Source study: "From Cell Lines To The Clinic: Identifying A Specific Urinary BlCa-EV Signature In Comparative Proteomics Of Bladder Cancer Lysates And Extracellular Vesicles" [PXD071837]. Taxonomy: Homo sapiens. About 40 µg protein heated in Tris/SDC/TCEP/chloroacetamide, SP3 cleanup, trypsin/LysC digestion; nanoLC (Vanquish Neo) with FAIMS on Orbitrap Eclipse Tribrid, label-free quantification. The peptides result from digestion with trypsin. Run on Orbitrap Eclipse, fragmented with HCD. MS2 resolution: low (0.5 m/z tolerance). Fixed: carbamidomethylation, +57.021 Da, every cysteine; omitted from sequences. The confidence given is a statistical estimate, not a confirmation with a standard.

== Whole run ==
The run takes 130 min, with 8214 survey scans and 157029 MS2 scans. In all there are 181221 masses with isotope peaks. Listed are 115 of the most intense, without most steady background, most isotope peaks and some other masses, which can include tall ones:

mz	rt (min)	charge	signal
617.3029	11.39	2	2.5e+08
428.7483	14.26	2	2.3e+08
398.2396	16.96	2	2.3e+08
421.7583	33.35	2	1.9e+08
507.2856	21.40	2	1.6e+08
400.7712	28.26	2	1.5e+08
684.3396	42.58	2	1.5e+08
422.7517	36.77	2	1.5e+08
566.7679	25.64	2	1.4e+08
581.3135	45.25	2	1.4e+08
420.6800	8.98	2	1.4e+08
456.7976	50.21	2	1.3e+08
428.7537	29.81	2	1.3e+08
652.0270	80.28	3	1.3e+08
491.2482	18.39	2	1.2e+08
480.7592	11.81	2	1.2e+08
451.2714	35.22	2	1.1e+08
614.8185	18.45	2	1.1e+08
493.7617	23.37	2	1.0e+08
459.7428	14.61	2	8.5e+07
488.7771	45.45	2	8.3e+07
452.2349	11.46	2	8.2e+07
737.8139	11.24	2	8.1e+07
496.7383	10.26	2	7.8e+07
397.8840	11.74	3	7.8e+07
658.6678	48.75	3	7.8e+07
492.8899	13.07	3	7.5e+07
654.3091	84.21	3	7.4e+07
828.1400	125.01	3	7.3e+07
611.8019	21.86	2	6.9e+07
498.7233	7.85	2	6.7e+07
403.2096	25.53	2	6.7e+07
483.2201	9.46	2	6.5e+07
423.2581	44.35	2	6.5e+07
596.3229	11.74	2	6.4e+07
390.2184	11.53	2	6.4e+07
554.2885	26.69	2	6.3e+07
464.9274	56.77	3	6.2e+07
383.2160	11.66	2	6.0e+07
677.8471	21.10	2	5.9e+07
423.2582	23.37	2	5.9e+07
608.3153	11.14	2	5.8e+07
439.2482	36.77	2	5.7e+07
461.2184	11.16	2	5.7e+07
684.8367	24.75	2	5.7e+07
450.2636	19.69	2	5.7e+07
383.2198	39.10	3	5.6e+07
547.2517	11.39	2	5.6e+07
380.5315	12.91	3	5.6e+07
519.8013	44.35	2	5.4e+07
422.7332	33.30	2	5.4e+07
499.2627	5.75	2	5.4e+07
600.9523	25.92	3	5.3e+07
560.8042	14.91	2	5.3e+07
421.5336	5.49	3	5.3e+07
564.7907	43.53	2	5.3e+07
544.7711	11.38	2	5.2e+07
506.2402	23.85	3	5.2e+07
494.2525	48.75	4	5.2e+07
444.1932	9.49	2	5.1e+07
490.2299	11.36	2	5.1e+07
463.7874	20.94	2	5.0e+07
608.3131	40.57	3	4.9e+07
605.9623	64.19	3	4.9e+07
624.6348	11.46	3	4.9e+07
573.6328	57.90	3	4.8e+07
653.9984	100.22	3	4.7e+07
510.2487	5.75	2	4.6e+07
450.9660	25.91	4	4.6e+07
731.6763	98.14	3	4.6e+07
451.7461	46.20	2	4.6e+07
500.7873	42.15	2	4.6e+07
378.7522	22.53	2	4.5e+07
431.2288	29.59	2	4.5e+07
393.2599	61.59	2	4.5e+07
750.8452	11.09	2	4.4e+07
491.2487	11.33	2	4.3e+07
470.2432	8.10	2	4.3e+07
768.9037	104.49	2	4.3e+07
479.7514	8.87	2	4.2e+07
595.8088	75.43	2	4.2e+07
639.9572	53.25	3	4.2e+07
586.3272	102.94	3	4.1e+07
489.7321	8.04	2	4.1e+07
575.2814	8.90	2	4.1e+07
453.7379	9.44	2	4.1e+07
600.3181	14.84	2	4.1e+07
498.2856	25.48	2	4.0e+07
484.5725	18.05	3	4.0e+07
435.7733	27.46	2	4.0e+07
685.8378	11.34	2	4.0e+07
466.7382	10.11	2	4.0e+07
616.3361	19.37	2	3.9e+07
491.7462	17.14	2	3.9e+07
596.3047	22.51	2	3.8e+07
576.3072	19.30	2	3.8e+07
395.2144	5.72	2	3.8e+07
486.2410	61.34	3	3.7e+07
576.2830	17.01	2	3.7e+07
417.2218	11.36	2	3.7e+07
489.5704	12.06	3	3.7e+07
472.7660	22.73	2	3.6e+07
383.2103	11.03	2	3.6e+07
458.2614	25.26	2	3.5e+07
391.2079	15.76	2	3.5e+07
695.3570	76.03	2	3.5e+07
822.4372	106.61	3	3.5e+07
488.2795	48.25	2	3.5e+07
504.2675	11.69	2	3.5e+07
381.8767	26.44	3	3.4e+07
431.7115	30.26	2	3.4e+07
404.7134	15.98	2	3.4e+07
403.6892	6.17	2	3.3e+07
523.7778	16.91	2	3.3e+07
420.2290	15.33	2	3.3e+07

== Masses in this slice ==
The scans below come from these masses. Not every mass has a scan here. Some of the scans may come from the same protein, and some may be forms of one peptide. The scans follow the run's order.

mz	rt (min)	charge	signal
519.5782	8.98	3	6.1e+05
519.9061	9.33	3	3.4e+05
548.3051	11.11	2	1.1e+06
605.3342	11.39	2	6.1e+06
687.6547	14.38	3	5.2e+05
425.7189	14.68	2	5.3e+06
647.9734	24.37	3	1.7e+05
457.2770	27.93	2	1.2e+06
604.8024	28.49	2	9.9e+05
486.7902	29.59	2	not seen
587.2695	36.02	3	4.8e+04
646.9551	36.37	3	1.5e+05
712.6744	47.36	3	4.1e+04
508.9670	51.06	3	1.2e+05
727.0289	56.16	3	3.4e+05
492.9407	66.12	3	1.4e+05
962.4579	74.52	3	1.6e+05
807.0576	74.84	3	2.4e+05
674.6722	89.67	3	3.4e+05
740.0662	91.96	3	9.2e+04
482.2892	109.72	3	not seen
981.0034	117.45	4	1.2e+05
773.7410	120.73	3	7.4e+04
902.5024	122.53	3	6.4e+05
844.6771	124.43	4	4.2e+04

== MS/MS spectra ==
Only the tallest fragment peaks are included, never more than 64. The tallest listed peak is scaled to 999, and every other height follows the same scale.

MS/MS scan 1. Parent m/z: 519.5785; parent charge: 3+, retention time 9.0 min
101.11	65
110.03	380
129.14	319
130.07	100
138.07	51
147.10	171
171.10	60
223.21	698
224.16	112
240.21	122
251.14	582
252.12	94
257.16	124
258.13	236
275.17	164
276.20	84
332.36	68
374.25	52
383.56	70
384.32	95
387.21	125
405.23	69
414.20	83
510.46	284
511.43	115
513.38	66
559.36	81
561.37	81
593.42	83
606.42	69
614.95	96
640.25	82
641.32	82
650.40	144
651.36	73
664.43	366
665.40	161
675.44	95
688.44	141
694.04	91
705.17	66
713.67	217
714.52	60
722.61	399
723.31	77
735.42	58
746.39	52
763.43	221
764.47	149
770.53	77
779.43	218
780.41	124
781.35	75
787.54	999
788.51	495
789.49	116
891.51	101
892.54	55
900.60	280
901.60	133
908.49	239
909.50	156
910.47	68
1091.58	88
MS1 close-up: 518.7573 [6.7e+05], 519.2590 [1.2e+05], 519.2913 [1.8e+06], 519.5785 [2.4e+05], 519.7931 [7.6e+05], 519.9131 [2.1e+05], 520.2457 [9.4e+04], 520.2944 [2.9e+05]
Top candidate: LGSAHSEAENGVEEK, 99%
From: GRAM domain-containing protein 2B (GRAMD2B, Q96HH9)
Matched peaks: 110.03 = imm. H | 129.14 = y1-H2O | 147.10 = y1 | 171.10 = b2 | 240.21 = b3-H2O | 258.13 = b3 | 387.21 = y3-H2O | 405.23 = y3 | 561.37 = y5 | 614.95 = y11++ | 641.32 = b13++ or y12-H2O++ | 650.40 = y12++ | 675.44 = y6 | 694.04 = y13++ | 722.61 = y14++ | 735.42 = b8-H2O | 1091.58 = y10

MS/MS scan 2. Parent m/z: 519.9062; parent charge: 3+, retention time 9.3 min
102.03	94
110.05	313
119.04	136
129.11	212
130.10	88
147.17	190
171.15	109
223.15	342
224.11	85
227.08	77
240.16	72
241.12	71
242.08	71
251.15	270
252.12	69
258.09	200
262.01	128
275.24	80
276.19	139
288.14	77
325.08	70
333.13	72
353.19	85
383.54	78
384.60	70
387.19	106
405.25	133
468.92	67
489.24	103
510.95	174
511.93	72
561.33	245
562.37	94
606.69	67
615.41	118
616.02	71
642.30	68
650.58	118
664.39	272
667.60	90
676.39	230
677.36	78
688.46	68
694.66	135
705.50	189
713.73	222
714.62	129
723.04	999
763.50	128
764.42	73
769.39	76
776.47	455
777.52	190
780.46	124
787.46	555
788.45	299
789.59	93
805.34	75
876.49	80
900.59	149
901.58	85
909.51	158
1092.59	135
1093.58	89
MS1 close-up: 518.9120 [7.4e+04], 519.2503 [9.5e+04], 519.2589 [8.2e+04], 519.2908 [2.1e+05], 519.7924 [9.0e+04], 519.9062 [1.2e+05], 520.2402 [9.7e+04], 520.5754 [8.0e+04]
Compared with scan 1, the neutral mass is about 0.98 Da heavier. The peaks in common include scan 1's b2, y1, y3, y5, y11++ and y14++.
Top candidate: LGSAHSEAEN(+0.98)GVEEK, 98%
From: GRAM domain-containing protein 2B (GRAMD2B, Q96HH9)
Matched peaks: 110.05 = imm. H | 129.11 = y1-H2O | 147.17 = y1 | 171.15 = b2 | 240.16 = b3-H2O | 276.19 = y2 | 387.19 = y3-H2O | 405.25 = y3 | 561.33 = y5 | 562.37 = y5 iso1 | 615.41 = y11++ | 664.39 = b7-H2O | 676.39 = y6 | 677.36 = y6 iso1 | 694.66 = y13++ | 723.04 = y14++ | 805.34 = y7 | 876.49 = y8 | 1092.59 = y10 | 1093.58 = y10 iso1

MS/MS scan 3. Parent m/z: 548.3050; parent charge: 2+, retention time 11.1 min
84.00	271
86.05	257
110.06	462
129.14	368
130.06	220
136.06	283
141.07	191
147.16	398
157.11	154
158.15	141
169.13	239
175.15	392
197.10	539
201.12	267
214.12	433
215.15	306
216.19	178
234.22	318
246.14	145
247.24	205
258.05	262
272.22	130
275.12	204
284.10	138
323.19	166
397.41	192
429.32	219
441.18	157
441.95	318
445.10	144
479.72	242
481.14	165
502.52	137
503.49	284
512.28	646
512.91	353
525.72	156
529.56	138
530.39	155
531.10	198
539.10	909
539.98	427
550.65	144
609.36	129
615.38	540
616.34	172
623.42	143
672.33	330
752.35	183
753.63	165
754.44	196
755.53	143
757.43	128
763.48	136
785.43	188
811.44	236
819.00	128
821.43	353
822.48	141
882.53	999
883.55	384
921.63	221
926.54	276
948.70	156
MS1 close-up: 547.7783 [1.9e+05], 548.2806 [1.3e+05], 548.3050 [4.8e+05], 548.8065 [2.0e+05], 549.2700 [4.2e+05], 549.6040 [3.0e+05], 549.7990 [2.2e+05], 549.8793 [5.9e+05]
Top candidate: RQGSQPAPVR, 99%
From: Probable ubiquitin carboxyl-terminal hydrolase MINDY-4 (MINDY4, Q4G0A6)
Matched peaks: 129.14 = a1 | 175.15 = y1 | 441.95 = y4 | 754.44 = y7 | 811.44 = y8

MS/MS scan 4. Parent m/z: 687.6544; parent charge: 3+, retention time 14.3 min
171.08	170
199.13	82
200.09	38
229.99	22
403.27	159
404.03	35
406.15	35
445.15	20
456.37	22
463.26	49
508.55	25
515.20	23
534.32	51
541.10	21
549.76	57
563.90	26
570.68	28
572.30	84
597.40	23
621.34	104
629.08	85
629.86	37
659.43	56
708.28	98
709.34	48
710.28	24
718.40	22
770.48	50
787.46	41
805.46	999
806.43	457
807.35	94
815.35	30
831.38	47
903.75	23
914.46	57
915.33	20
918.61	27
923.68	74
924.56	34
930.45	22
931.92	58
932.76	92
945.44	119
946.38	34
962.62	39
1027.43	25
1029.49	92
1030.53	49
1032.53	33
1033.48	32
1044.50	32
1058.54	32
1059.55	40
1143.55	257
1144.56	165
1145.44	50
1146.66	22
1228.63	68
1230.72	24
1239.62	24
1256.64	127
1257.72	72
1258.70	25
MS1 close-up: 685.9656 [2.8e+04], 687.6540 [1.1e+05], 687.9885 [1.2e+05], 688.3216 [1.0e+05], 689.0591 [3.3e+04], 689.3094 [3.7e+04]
Top candidate: VVGDRENGSDNLPSSAGSGDK, 99%
From: Tumor protein D54 (TPD52L2, O43399)
Matched peaks: 199.13 = b2 | 403.27 = y9++ | 406.15 = y4 | 463.26 = y5 | 515.20 = b10++ | 534.32 = y6 | 572.30 = b11++ | 621.34 = y7 | 629.08 = b12++ | 708.28 = y8 | 709.34 = y8 iso1 | 770.48 = b7 | 787.46 = y9-H2O | 805.46 = y9 | 806.43 = y9 iso1 | 914.46 = b9 | 915.33 = b9 iso1 | 918.61 = y10 | 931.92 = y19++ | 1029.49 = b10 | 1030.53 = b10 iso1 | 1032.53 = y11 | 1143.55 = b11 | 1144.56 = b11 iso1 | 1239.62 = b12-NH3 | 1256.64 = b12 | 1257.72 = b12 iso1

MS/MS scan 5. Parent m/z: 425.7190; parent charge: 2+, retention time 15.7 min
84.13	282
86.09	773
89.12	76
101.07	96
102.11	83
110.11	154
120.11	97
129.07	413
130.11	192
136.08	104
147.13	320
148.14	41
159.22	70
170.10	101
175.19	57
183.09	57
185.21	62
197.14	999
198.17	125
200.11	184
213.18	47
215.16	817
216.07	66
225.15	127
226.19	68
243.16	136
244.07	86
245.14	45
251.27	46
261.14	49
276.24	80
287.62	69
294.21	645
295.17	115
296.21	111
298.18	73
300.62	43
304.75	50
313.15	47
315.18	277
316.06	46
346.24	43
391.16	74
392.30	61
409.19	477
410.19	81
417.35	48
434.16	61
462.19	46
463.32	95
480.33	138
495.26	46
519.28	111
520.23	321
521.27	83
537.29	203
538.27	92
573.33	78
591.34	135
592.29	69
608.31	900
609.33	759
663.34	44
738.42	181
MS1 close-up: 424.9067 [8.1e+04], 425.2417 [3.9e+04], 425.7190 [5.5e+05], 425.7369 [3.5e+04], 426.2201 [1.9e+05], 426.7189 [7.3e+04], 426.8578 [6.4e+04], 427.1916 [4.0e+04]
Top candidate: EIAQDFK, 95%
From: Histone H3.2 (H3C15, Q71DI3) (or a close relative)
Matched peaks: 86.09 = imm. L/I | 120.11 = imm. F | 129.07 = y1-H2O | 147.13 = y1 | 215.16 = a2 | 225.15 = b2-H2O | 243.16 = b2 | 276.24 = y2-H2O | 294.21 = y2 | 304.75 = y5++ | 391.16 = y3-H2O | 409.19 = y3 | 410.19 = y3 iso1 | 519.28 = y4-H2O | 520.23 = y4-NH3 | 521.27 = y4-NH3 iso1 | 537.29 = y4 | 538.27 = y4 iso1 | 591.34 = y5-NH3 | 592.29 = y5-NH3 iso1 | 608.31 = y5

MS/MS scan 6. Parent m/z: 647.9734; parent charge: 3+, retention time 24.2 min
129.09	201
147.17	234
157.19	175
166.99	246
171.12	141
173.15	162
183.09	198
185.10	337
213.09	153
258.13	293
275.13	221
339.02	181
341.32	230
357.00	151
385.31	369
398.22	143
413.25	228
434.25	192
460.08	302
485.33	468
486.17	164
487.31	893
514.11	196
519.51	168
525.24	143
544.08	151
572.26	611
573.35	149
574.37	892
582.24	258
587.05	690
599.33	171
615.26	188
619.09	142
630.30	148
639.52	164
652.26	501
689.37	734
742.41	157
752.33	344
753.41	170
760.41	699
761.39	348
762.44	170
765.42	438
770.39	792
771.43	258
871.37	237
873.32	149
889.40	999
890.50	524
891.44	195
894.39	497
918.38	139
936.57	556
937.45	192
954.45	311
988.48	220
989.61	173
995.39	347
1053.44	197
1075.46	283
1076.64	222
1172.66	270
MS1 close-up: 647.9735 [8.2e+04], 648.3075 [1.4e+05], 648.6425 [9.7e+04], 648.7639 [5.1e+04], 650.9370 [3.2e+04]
Top candidate: SPTAQSPTPSVEADSPDQK, 98%
From: GRAM domain-containing protein 2B (GRAMD2B, Q96HH9)
Matched peaks: 147.17 = y1 | 157.19 = a2 | 185.10 = b2 | 258.13 = a3 or y2-NH3 | 275.13 = y2 | 434.25 = b9++ | 485.33 = b5 | 486.17 = b5 iso1 | 487.31 = y4 | 572.26 = b6 | 573.35 = b6 iso1 | 574.37 = y5 | 587.05 = y11++ | 689.37 = y6 | 742.41 = y7-H2O or a8 | 760.41 = y7 | 761.39 = y7 iso1 | 770.39 = b8 | 771.43 = b8 iso1 | 889.40 = y8 | 890.50 = y8 iso1 | 954.45 = b10 | 988.48 = y9 | 989.61 = y9 iso1 | 1053.44 = b11 | 1075.46 = y10 | 1076.64 = y10 iso1 | 1172.66 = y11

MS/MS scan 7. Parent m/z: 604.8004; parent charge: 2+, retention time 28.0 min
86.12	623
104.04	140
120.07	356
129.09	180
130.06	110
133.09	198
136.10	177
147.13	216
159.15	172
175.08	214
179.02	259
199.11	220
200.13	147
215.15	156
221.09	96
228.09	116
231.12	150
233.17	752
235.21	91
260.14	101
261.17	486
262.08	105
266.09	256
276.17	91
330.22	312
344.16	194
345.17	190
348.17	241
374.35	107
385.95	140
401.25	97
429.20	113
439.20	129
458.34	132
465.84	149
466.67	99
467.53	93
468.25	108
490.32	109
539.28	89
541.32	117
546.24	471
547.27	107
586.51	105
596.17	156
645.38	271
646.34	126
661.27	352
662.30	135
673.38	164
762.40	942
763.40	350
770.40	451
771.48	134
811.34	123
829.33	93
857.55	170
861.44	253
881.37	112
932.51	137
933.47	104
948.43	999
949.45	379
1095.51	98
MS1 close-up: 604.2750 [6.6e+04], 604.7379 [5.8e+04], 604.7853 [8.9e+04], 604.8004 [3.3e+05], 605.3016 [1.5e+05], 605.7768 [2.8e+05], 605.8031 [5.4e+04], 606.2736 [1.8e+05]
Top candidate: IFSVTN(+0.98)GGQER, 95%
From: Amine oxidase [flavin-containing] A (MAOA, P21397)
Matched peaks: 120.07 = imm. F | 175.08 = y1 | 233.17 = a2 | 261.17 = b2 | 330.22 = b3-H2O | 348.17 = b3 | 429.20 = b4-H2O | 546.24 = y5 | 547.27 = y5 iso1 | 645.38 = b6-H2O | 661.27 = y6 | 662.30 = y6 iso1 | 762.40 = y7 | 763.40 = y7 iso1 | 861.44 = y8 | 948.43 = y9 | 949.45 = y9 iso1 | 1095.51 = y10

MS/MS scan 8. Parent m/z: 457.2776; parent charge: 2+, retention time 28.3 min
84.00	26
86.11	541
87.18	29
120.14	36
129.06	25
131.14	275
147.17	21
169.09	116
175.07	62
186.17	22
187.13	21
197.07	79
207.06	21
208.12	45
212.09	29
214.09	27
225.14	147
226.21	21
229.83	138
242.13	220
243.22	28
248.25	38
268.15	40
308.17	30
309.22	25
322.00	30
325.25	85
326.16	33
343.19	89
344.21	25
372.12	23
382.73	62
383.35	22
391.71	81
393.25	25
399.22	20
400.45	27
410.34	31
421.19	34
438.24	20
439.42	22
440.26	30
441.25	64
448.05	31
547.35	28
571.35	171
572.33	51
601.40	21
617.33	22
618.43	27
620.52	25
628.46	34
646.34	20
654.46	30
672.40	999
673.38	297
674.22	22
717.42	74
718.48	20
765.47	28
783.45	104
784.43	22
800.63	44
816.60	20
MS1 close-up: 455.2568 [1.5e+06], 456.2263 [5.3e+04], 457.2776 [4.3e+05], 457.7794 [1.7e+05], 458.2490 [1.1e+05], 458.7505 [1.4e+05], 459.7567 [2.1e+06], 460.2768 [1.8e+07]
Top candidate: LQTLPVSR, 85% / KLTVPAER, 10%
From: Man(5)GlcNAc(2)-PP-dolichol translocation protein RFT1 (RFT1, Q96AA3)
Matched peaks for the first candidate: 175.07 = y1 | 214.09 = a2 | 225.14 = b2-NH3 | 229.83 = y4++ | 242.13 = b2 | 325.25 = b3-H2O | 343.19 = b3 | 391.71 = y7-H2O++ | 438.24 = b4-H2O | 440.26 = y4-H2O | 441.25 = y4-NH3 | 571.35 = y5 | 572.33 = y5 iso1 | 654.46 = y6-H2O | 672.40 = y6 | 673.38 = y6 iso1 | 783.45 = y7-NH3 | 784.43 = y7-NH3 iso1

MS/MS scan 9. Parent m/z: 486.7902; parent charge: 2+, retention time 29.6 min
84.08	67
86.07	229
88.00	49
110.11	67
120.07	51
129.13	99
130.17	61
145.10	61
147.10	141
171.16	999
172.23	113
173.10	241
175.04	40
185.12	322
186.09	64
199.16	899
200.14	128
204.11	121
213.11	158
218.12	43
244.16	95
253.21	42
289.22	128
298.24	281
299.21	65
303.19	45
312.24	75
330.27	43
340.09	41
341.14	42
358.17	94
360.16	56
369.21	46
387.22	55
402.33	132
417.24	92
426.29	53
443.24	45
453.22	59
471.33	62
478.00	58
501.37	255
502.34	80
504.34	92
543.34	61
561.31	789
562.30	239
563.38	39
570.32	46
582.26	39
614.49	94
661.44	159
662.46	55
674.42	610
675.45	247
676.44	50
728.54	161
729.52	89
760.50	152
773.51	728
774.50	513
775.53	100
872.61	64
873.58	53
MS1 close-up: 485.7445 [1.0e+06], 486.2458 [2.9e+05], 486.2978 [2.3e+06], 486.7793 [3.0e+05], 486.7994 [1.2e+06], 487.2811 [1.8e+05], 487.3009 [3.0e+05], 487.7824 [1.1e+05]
Top candidate: VVVLGDKDK, 99%
From: A disintegrin and metalloproteinase with thrombospondin motifs 5 (ADAMTS5, Q9UNA0)
Matched peaks: 86.07 = imm. L/I | 129.13 = y1-H2O | 147.10 = y1 | 171.16 = a2 | 199.16 = b2 | 244.16 = y2-H2O or y4-H2O++ | 253.21 = y4++ | 298.24 = b3 | 478.00 = prec-H2O++ | 562.30 = y5 | 563.38 = y5 iso1 | 774.50 = y7 | 775.53 = y7 iso1

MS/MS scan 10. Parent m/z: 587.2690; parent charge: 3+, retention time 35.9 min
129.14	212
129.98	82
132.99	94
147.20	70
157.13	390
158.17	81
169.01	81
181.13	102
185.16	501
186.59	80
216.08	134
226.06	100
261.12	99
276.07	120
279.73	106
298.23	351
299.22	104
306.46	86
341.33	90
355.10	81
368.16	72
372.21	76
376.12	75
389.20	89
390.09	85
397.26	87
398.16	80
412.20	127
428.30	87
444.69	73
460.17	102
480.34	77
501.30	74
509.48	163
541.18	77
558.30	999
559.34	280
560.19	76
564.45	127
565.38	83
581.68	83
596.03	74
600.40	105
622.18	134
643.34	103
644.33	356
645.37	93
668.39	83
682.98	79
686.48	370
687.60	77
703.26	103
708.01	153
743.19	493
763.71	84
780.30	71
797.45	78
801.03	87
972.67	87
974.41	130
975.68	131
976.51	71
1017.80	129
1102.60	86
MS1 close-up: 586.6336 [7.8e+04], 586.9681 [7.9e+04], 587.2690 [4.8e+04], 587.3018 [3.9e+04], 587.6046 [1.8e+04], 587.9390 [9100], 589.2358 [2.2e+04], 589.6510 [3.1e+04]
Top candidate: CDLEDERVVPAEDGR, 99%
From: Ras-related protein Rab-3D (RAB3D, O95716)
Matched peaks: 132.99 = a1 | 157.13 = y1-H2O | 276.07 = b2 | 372.21 = y7++ | 389.20 = b3 | 460.17 = b7++ | 509.48 = b8++ | 564.45 = y10++ | 622.18 = y11++ | 644.33 = y6 | 645.37 = y6 iso1 | 686.48 = y12++ | 743.19 = y13++ or y7

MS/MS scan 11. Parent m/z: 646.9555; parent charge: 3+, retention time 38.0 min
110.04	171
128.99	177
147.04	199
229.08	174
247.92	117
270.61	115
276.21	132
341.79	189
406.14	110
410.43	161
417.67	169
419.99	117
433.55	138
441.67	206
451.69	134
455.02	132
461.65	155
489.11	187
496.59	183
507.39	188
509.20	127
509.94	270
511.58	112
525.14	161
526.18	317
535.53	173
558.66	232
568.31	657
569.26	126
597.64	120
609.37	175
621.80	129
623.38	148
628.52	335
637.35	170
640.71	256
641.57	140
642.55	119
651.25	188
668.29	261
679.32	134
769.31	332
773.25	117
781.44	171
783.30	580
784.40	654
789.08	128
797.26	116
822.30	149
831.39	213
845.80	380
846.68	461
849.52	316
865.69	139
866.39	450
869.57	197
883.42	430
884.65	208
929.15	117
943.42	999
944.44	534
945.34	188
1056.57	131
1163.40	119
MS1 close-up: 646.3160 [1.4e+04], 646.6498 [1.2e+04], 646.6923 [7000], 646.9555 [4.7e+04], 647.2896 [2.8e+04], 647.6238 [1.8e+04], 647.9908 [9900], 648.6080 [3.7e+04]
Top candidate: NPGSVAENNLCSQYEEK, 99%
From: Interferon-induced GTP-binding protein Mx1 (MX1, P20591)
Matched peaks: 147.04 = y1 | 276.21 = y2 | 509.20 = b6-NH3 | 526.18 = b6 | 568.31 = y4 | 569.26 = y4 iso1 | 637.35 = b7-H2O | 769.31 = b8 | 783.30 = y6 | 883.42 = b9 | 943.42 = y7 | 944.44 = y7 iso1 | 1056.57 = y8

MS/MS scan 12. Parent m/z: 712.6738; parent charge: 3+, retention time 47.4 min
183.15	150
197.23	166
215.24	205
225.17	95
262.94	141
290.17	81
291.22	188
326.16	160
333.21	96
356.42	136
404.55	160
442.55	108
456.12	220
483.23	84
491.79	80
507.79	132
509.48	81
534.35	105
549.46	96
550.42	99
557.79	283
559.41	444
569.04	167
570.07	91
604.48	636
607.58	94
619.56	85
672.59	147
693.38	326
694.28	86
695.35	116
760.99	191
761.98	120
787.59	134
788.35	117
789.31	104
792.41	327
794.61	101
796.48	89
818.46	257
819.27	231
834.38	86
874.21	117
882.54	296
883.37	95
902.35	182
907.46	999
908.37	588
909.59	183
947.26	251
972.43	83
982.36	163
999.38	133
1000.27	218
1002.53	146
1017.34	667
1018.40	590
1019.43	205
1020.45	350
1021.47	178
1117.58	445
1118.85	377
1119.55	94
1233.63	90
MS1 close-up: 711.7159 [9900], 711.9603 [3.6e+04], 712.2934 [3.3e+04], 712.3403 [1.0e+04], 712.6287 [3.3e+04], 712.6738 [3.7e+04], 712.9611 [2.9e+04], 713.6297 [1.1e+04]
Top candidate: no reliable match

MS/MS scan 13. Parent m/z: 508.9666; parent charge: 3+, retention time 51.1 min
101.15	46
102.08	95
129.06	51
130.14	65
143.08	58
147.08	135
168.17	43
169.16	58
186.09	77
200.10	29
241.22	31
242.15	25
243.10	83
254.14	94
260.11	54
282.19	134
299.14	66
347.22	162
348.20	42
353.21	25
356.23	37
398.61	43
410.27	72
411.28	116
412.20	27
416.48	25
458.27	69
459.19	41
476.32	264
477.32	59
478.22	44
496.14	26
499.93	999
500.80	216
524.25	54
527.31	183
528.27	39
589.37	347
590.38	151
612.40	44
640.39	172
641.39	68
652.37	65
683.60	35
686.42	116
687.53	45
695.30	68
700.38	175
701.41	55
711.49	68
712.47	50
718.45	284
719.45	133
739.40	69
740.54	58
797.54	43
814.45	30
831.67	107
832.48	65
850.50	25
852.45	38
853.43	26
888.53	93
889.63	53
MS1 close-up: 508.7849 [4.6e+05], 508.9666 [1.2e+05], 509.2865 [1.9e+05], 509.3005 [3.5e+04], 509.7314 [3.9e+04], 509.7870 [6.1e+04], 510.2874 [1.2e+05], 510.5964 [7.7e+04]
Top candidate: RQLEIAQGQILQK, 98%
From: Macoilin (MACO1, Q8N5G2)
Matched peaks: 130.14 = y1-NH3 | 143.08 = b2++ | 147.08 = y1 | 347.22 = b6-H2O++ | 356.23 = b6++ | 411.28 = b7-H2O++ | 499.93 = y9++ | 527.31 = b4 | 528.27 = b4 iso1 | 640.39 = b5 | 641.39 = b5 iso1 | 686.42 = y6 | 687.53 = y6 iso1 | 711.49 = b6 | 814.45 = y7

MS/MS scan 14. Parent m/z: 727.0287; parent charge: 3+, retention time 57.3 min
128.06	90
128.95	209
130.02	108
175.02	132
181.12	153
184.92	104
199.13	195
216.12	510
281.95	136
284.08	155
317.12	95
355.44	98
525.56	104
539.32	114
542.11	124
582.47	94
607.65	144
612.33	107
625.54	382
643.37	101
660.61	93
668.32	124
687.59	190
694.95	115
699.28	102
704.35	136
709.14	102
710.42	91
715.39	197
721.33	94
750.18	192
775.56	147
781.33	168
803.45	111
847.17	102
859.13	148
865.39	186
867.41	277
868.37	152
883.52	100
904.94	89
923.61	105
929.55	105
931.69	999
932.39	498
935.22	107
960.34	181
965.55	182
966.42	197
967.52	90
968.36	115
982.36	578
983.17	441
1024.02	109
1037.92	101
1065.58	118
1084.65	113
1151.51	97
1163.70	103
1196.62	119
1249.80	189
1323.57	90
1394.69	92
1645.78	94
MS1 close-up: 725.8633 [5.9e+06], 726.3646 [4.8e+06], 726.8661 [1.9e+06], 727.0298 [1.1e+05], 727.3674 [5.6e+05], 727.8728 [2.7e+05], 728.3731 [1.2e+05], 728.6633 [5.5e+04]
Top candidate: EQLMASDDFGRDLASVQALL, 75% / none of these, 25%
From: Spectrin alpha chain, non-erythrocytic 1 (SPTAN1, Q13813), if the peptide is right
Matched peaks: 612.33 = y6-H2O | 625.54 = b11++ | 643.37 = b6-NH3 | 721.33 = prec-H2O+++ | 775.56 = b14++ | 904.94 = y17++ | 923.61 = b17-H2O++ | 929.55 = y9 | 932.39 = b17++ | 968.36 = b18++

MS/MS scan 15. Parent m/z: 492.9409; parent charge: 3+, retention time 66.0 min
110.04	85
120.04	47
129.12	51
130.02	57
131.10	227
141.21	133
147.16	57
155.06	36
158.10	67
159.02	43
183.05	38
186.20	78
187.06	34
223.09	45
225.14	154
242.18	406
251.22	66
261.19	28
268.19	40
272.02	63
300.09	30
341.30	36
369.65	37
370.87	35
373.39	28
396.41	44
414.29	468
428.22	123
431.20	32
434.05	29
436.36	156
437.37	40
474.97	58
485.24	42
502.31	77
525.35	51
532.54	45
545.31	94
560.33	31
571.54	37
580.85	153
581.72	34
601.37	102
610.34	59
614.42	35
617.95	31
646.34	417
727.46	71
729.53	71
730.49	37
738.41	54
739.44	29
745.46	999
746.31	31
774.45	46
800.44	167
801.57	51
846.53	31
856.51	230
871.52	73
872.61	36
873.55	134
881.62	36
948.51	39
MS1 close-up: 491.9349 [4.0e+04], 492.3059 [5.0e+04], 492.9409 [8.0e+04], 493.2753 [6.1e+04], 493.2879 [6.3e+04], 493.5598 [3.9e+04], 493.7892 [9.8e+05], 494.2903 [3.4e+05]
Top candidate: LWQTPLHVAAANR, 95%
From: Serine/threonine-protein phosphatase 6 regulatory ankyrin repeat subunit C (ANKRD52, Q8NB46)
Matched peaks: 110.04 = imm. H | 300.09 = b2 | 414.29 = y4-NH3 | 428.22 = b3 | 431.20 = y4 | 474.97 = y9++ | 502.31 = y5 | 525.35 = y10++ | 601.37 = y6 | 738.41 = y7 | 948.51 = y9

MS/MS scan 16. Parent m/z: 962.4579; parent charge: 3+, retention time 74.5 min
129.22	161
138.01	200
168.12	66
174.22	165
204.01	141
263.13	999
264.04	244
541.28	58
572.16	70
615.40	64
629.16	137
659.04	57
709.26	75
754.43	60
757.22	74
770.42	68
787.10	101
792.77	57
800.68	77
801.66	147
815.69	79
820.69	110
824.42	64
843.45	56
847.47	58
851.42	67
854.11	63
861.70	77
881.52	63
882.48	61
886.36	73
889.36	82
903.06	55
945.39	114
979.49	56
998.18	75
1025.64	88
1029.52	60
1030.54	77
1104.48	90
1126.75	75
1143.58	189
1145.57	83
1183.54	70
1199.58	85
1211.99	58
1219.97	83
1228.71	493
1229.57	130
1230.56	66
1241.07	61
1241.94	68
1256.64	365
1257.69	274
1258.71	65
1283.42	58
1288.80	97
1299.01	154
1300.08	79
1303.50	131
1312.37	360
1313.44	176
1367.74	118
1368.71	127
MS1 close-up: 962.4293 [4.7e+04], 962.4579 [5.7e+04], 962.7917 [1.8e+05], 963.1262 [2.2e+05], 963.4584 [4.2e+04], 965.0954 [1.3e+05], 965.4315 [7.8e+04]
Compared with scan 4, the neutral mass is about 824.41 Da heavier. Shared peaks include scan 4's b7, b10, b12 and b12++. Shifted by that mass, divided by the ion's charge: scan 4's y9++ to 815.69 (y17++ here).
Top candidate: VVGDRENGSDNLPSSAGSGDKPLSDPAPF, 90%
From: Tumor protein D54 (TPD52L2, O43399)
Matched peaks: 263.13 = y2 | 615.40 = y6-H2O | 629.16 = b12++ | 770.42 = b7 | 815.69 = y17++ | 843.45 = y8 | 1029.52 = b10 | 1143.58 = y11 or b11 | 1256.64 = b12 | 1257.69 = b12 iso1 | 1303.50 = b27-H2O++ or b27-NH3++ | 1312.37 = b27++

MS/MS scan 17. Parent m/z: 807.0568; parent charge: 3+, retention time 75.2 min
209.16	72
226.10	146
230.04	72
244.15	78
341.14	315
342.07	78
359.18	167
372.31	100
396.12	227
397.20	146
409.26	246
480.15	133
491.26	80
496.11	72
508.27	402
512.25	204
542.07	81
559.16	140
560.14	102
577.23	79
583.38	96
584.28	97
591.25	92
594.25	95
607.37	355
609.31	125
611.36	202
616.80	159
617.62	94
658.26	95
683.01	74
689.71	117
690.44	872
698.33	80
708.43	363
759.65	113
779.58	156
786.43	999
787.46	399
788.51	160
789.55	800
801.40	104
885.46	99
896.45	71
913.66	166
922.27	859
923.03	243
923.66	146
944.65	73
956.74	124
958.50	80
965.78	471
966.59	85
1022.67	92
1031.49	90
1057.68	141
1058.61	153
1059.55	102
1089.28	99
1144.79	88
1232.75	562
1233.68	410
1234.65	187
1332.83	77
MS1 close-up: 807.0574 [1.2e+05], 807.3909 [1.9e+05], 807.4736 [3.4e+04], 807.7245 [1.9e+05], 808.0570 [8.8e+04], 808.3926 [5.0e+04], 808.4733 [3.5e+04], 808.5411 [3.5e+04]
Top candidate: ENDMSPSNNVVPIHVPPTTENK, 90%
From: Ras-related protein Rab-11A (RAB11A, P62491)
Matched peaks: 226.10 = b2-H2O | 244.15 = b2 | 341.14 = b3-H2O | 359.18 = b3 | 491.26 = y4 | 559.16 = b5-H2O | 577.23 = b5 | 594.25 = b11++ | 616.80 = y11++ | 690.44 = b13-H2O++ | 786.43 = y7 | 787.46 = y7 iso1 | 801.40 = prec-H2O+++ | 885.46 = y8 | 922.27 = y17++ | 965.78 = y18++ | 1022.67 = y9 | 1031.49 = y19++ | 1232.75 = y11 | 1233.68 = y11 iso1

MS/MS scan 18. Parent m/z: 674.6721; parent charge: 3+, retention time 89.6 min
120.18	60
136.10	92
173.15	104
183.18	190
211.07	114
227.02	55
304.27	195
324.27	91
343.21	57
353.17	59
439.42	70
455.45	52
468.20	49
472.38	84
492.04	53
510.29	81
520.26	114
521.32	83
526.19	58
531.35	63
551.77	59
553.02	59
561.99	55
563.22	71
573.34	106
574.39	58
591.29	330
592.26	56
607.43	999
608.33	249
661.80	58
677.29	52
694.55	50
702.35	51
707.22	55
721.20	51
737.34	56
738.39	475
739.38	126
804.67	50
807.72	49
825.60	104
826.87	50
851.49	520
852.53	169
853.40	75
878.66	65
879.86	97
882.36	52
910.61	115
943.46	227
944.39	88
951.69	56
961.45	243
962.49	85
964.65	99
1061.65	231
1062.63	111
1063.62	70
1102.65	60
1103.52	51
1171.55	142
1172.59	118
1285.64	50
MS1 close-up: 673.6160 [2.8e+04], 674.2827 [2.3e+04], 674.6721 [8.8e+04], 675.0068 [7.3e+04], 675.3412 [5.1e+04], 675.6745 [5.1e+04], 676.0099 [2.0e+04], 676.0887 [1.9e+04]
Top candidate: PSTAYAPEGSPILMPAYTR, 99%
From: Oxaloacetate tautomerase FAHD1, mitochondrial (FAHD1, Q6P587)
Matched peaks: 136.10 = imm. Y | 304.27 = y5++ | 472.38 = b10-H2O++ | 510.29 = y4 | 520.26 = b5 | 531.35 = y9++ | 573.34 = b6-H2O | 591.29 = b6 | 592.26 = b6 iso1 | 607.43 = y5 | 608.33 = y5 iso1 | 738.39 = y6 | 739.38 = y6 iso1 | 851.49 = y7 | 852.53 = y7 iso1 | 910.61 = y17-H2O++ | 943.46 = b10-H2O | 944.39 = b10-H2O iso1 | 961.45 = b10 | 962.49 = b10 iso1 | 964.65 = y8 | 1061.65 = y9 | 1062.63 = y9 iso1 | 1171.55 = b12 | 1172.59 = b12 iso1

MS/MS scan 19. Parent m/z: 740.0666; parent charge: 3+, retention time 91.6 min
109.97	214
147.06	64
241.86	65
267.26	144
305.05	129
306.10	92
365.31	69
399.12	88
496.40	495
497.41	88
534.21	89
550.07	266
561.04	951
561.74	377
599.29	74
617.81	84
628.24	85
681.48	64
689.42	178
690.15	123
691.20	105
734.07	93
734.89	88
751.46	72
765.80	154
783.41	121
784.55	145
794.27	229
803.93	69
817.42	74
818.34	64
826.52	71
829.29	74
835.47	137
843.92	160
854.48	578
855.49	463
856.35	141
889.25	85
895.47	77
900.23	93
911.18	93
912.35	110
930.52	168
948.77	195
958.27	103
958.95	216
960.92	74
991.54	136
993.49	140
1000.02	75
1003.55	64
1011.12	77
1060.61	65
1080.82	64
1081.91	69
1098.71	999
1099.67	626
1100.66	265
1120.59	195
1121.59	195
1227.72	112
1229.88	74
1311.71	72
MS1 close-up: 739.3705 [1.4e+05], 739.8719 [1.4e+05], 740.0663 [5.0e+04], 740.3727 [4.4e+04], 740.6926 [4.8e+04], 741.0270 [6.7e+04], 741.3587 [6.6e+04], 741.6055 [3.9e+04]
Top candidate: RLEAELAAHEPAIQGVLDTGK, 99%
From: Spectrin alpha chain, non-erythrocytic 1 (SPTAN1, Q13813)
Matched peaks: 109.97 = imm. H | 147.06 = y1 | 267.26 = y5++ | 305.05 = y3 | 399.12 = b3 | 496.40 = b9++ | 550.07 = y11++ | 561.04 = b10++ | 599.29 = b5 | 689.42 = y7 | 734.07 = prec-H2O+++ | 765.80 = b14++ | 783.41 = b7 | 794.27 = b15++ | 817.42 = y8 | 826.52 = a8 | 843.92 = b16++ | 854.48 = b8 | 900.23 = b17++ | 930.52 = y9 | 991.54 = b9 | 1098.71 = y11 | 1099.67 = y11 iso1 | 1120.59 = b10 | 1227.72 = y12

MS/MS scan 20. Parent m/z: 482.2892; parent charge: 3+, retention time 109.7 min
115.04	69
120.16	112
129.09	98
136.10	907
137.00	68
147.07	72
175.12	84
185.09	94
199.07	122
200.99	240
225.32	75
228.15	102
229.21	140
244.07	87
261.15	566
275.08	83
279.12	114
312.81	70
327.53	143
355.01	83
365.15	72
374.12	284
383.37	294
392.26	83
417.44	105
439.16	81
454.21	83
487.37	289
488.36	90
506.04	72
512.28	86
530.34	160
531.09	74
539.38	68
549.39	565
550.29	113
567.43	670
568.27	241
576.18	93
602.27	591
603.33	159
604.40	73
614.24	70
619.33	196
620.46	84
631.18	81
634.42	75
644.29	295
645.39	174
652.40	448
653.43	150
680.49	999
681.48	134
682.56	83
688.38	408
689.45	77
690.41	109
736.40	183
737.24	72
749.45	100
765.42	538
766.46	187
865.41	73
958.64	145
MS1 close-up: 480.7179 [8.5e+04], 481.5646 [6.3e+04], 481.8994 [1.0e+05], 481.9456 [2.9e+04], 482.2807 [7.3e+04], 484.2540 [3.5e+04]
Top candidate: IRLPSLYDLINK, 99%
From: Adenosine 3'-phospho 5'-phosphosulfate transporter 2 (SLC35B3, Q9H1N7)
Matched peaks: 129.09 = y1-H2O | 136.10 = imm. Y | 147.07 = y1 | 261.15 = y2 | 383.37 = y6++ or b3 | 487.37 = y4 | 488.36 = y4 iso1 | 539.38 = a5 | 549.39 = b5-H2O | 550.29 = b5-H2O iso1 | 567.43 = b5 | 568.27 = b5 iso1 | 602.27 = y5 | 603.33 = y5 iso1 | 680.49 = b6 | 681.48 = b6 iso1 | 765.42 = y6 | 766.46 = y6 iso1 | 958.64 = b8

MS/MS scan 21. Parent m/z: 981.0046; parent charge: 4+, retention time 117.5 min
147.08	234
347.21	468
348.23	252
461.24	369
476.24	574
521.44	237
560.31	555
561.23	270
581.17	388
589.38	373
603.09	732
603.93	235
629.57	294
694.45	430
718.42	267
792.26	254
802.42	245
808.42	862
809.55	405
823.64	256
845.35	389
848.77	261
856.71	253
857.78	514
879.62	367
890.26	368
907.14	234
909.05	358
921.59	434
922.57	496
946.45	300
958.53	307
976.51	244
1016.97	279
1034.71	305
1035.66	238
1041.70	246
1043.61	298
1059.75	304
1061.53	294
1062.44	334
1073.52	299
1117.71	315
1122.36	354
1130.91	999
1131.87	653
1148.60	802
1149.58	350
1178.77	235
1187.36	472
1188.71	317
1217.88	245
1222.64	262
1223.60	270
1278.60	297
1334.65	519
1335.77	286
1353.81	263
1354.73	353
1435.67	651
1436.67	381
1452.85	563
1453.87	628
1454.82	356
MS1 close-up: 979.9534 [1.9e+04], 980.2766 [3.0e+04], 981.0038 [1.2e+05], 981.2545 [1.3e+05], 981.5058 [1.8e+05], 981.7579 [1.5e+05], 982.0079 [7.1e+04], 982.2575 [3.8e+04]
Top candidate: (-17.03)-QVHLVSPLTTYMVPKPEEINLLTGESDTQQIEAEK, 99%
From: Lipid scramblase CLPTM1L (CLPTM1L, Q96KA5)
Matched peaks: 147.08 = y1 | 347.21 = y3 | 461.24 = b4 | 476.24 = y4 | 521.44 = b10-H2O++ | 560.31 = b5 | 561.23 = b5 iso1 | 589.38 = y5 | 845.35 = y7 | 946.45 = y8 | 958.53 = b9 | 976.51 = prec-H2O++++ | 1016.97 = b18++ | 1043.61 = y9-H2O | 1061.53 = y9 | 1073.52 = b19++ | 1130.91 = b20++ | 1148.60 = y10 | 1149.58 = y10 iso1 | 1187.36 = b21++ | 1222.64 = b11 | 1334.65 = y12 | 1335.77 = y12 iso1 | 1353.81 = b12 | 1435.67 = y13 | 1436.67 = y13 iso1 | 1452.85 = b13 | 1453.87 = b13 iso1

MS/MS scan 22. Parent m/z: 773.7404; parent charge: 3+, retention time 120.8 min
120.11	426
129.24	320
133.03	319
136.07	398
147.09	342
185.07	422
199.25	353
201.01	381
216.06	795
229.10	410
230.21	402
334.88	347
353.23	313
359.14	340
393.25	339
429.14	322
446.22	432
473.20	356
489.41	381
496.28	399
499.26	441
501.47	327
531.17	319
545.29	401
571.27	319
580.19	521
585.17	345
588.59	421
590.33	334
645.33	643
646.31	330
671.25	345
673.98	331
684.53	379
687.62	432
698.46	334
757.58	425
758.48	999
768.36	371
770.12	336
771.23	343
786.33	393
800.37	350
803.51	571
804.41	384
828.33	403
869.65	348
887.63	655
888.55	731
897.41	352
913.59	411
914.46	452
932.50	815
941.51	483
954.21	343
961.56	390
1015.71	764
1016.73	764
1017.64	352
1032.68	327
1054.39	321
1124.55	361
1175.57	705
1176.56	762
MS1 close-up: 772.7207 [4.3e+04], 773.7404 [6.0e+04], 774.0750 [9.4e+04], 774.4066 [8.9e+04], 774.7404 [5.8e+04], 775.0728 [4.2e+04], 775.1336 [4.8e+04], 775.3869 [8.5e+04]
Top candidate: SQVQFNVEVLCQELTANIVK, 99%
From: GRAM domain-containing protein 2B (GRAMD2B, Q96HH9)
Matched peaks: 120.11 = imm. F | 147.09 = y1 | 216.06 = b2 | 359.14 = y3 | 473.20 = y4 | 588.59 = y10++ | 590.33 = b5 | 645.33 = y6 | 646.31 = y6 iso1 | 758.48 = y7 | 803.51 = b7 | 804.41 = b7 iso1 | 887.63 = y8 | 888.55 = b15++ | 932.50 = b8 | 1015.71 = y9 | 1175.57 = y10

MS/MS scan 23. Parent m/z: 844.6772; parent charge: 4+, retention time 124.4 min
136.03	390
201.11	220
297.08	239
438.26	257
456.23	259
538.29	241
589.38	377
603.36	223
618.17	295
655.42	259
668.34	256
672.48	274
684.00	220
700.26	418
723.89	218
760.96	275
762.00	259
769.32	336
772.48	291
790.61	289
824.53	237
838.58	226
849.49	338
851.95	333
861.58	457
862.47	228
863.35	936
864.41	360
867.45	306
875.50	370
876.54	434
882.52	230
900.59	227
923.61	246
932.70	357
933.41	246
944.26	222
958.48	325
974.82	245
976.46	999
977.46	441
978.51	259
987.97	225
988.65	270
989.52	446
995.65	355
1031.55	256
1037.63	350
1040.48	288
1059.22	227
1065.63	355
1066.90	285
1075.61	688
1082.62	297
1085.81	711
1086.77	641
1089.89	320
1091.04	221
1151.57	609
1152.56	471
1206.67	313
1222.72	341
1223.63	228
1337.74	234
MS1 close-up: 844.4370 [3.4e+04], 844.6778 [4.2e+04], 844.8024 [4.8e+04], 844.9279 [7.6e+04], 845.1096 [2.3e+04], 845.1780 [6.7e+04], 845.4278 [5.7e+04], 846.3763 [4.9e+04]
Top candidate: SHGSESDYIVMPNILVLGAAVMMENKPMTLK, 90%
From: Scavenger receptor class B member 1 (SCARB1, Q8WTV0)
Matched peaks: 136.03 = imm. Y | 538.29 = b10++ | 589.38 = y5 | 700.26 = b7 | 760.96 = y14++ | 838.58 = y23+++ | 863.35 = b8 | 864.41 = b8 iso1 | 867.45 = y16++ | 923.61 = y17++ | 958.48 = b9-H2O | 976.46 = b9 | 977.46 = b9 iso1 | 1075.61 = b10 | 1085.81 = y20++ | 1151.57 = y21++ | 1206.67 = b11 | 1222.72 = y10 | 1223.63 = y10 iso1

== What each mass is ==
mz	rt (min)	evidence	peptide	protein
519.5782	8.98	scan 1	LGSAHSEAENGVEEK	GRAMD2B
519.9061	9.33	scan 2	LGSAHSEAEN(+0.98)GVEEK	GRAMD2B
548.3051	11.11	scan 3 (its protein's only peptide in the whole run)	RQGSQPAPVR	MINDY4 (rests on one peptide)
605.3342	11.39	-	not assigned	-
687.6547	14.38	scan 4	VVGDRENGSDNLPSSAGSGDK	TPD52L2
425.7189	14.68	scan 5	EIAQDFK	H3C15 (or a close relative)
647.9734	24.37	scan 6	SPTAQSPTPSVEADSPDQK	GRAMD2B
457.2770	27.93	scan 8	LQTLPVSR	RFT1
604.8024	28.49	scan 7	IFSVTN(+0.98)GGQER	MAOA
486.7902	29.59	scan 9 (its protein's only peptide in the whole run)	VVVLGDKDK	ADAMTS5 (rests on one peptide)
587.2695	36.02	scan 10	CDLEDERVVPAEDGR	RAB3D
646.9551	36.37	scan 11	NPGSVAENNLCSQYEEK	MX1
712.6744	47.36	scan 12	not assigned	-
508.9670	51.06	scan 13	RQLEIAQGQILQK	MACO1
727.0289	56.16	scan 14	EQLMASDDFGRDLASVQALL (uncertain)	SPTAN1, if the peptide is right
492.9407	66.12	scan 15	LWQTPLHVAAANR	ANKRD52
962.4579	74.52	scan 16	VVGDRENGSDNLPSSAGSGDKPLSDPAPF	TPD52L2
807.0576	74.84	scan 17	ENDMSPSNNVVPIHVPPTTENK	RAB11A
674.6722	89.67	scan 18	PSTAYAPEGSPILMPAYTR	FAHD1
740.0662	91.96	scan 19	RLEAELAAHEPAIQGVLDTGK	SPTAN1
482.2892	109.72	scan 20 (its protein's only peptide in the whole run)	IRLPSLYDLINK	SLC35B3 (rests on one peptide)
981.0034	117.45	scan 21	(-17.03)-QVHLVSPLTTYMVPKPEEINLLTGESDTQQIEAEK	CLPTM1L
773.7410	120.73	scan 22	SQVQFNVEVLCQELTANIVK	GRAMD2B
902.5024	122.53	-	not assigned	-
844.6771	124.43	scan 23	SHGSESDYIVMPNILVLGAAVMMENKPMTLK	SCARB1

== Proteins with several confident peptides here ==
- Scans 1, 2, 6 and 22: 3 peptides of GRAM domain-containing protein 2B (GRAMD2B, Q96HH9). These scans cover residues 24-38, 44-62 and 397-416 of its 432 residues.
- Scans 4 and 16: 2 peptides of Tumor protein D54 (TPD52L2, O43399). These scans cover residues 178-206 of its 206 residues.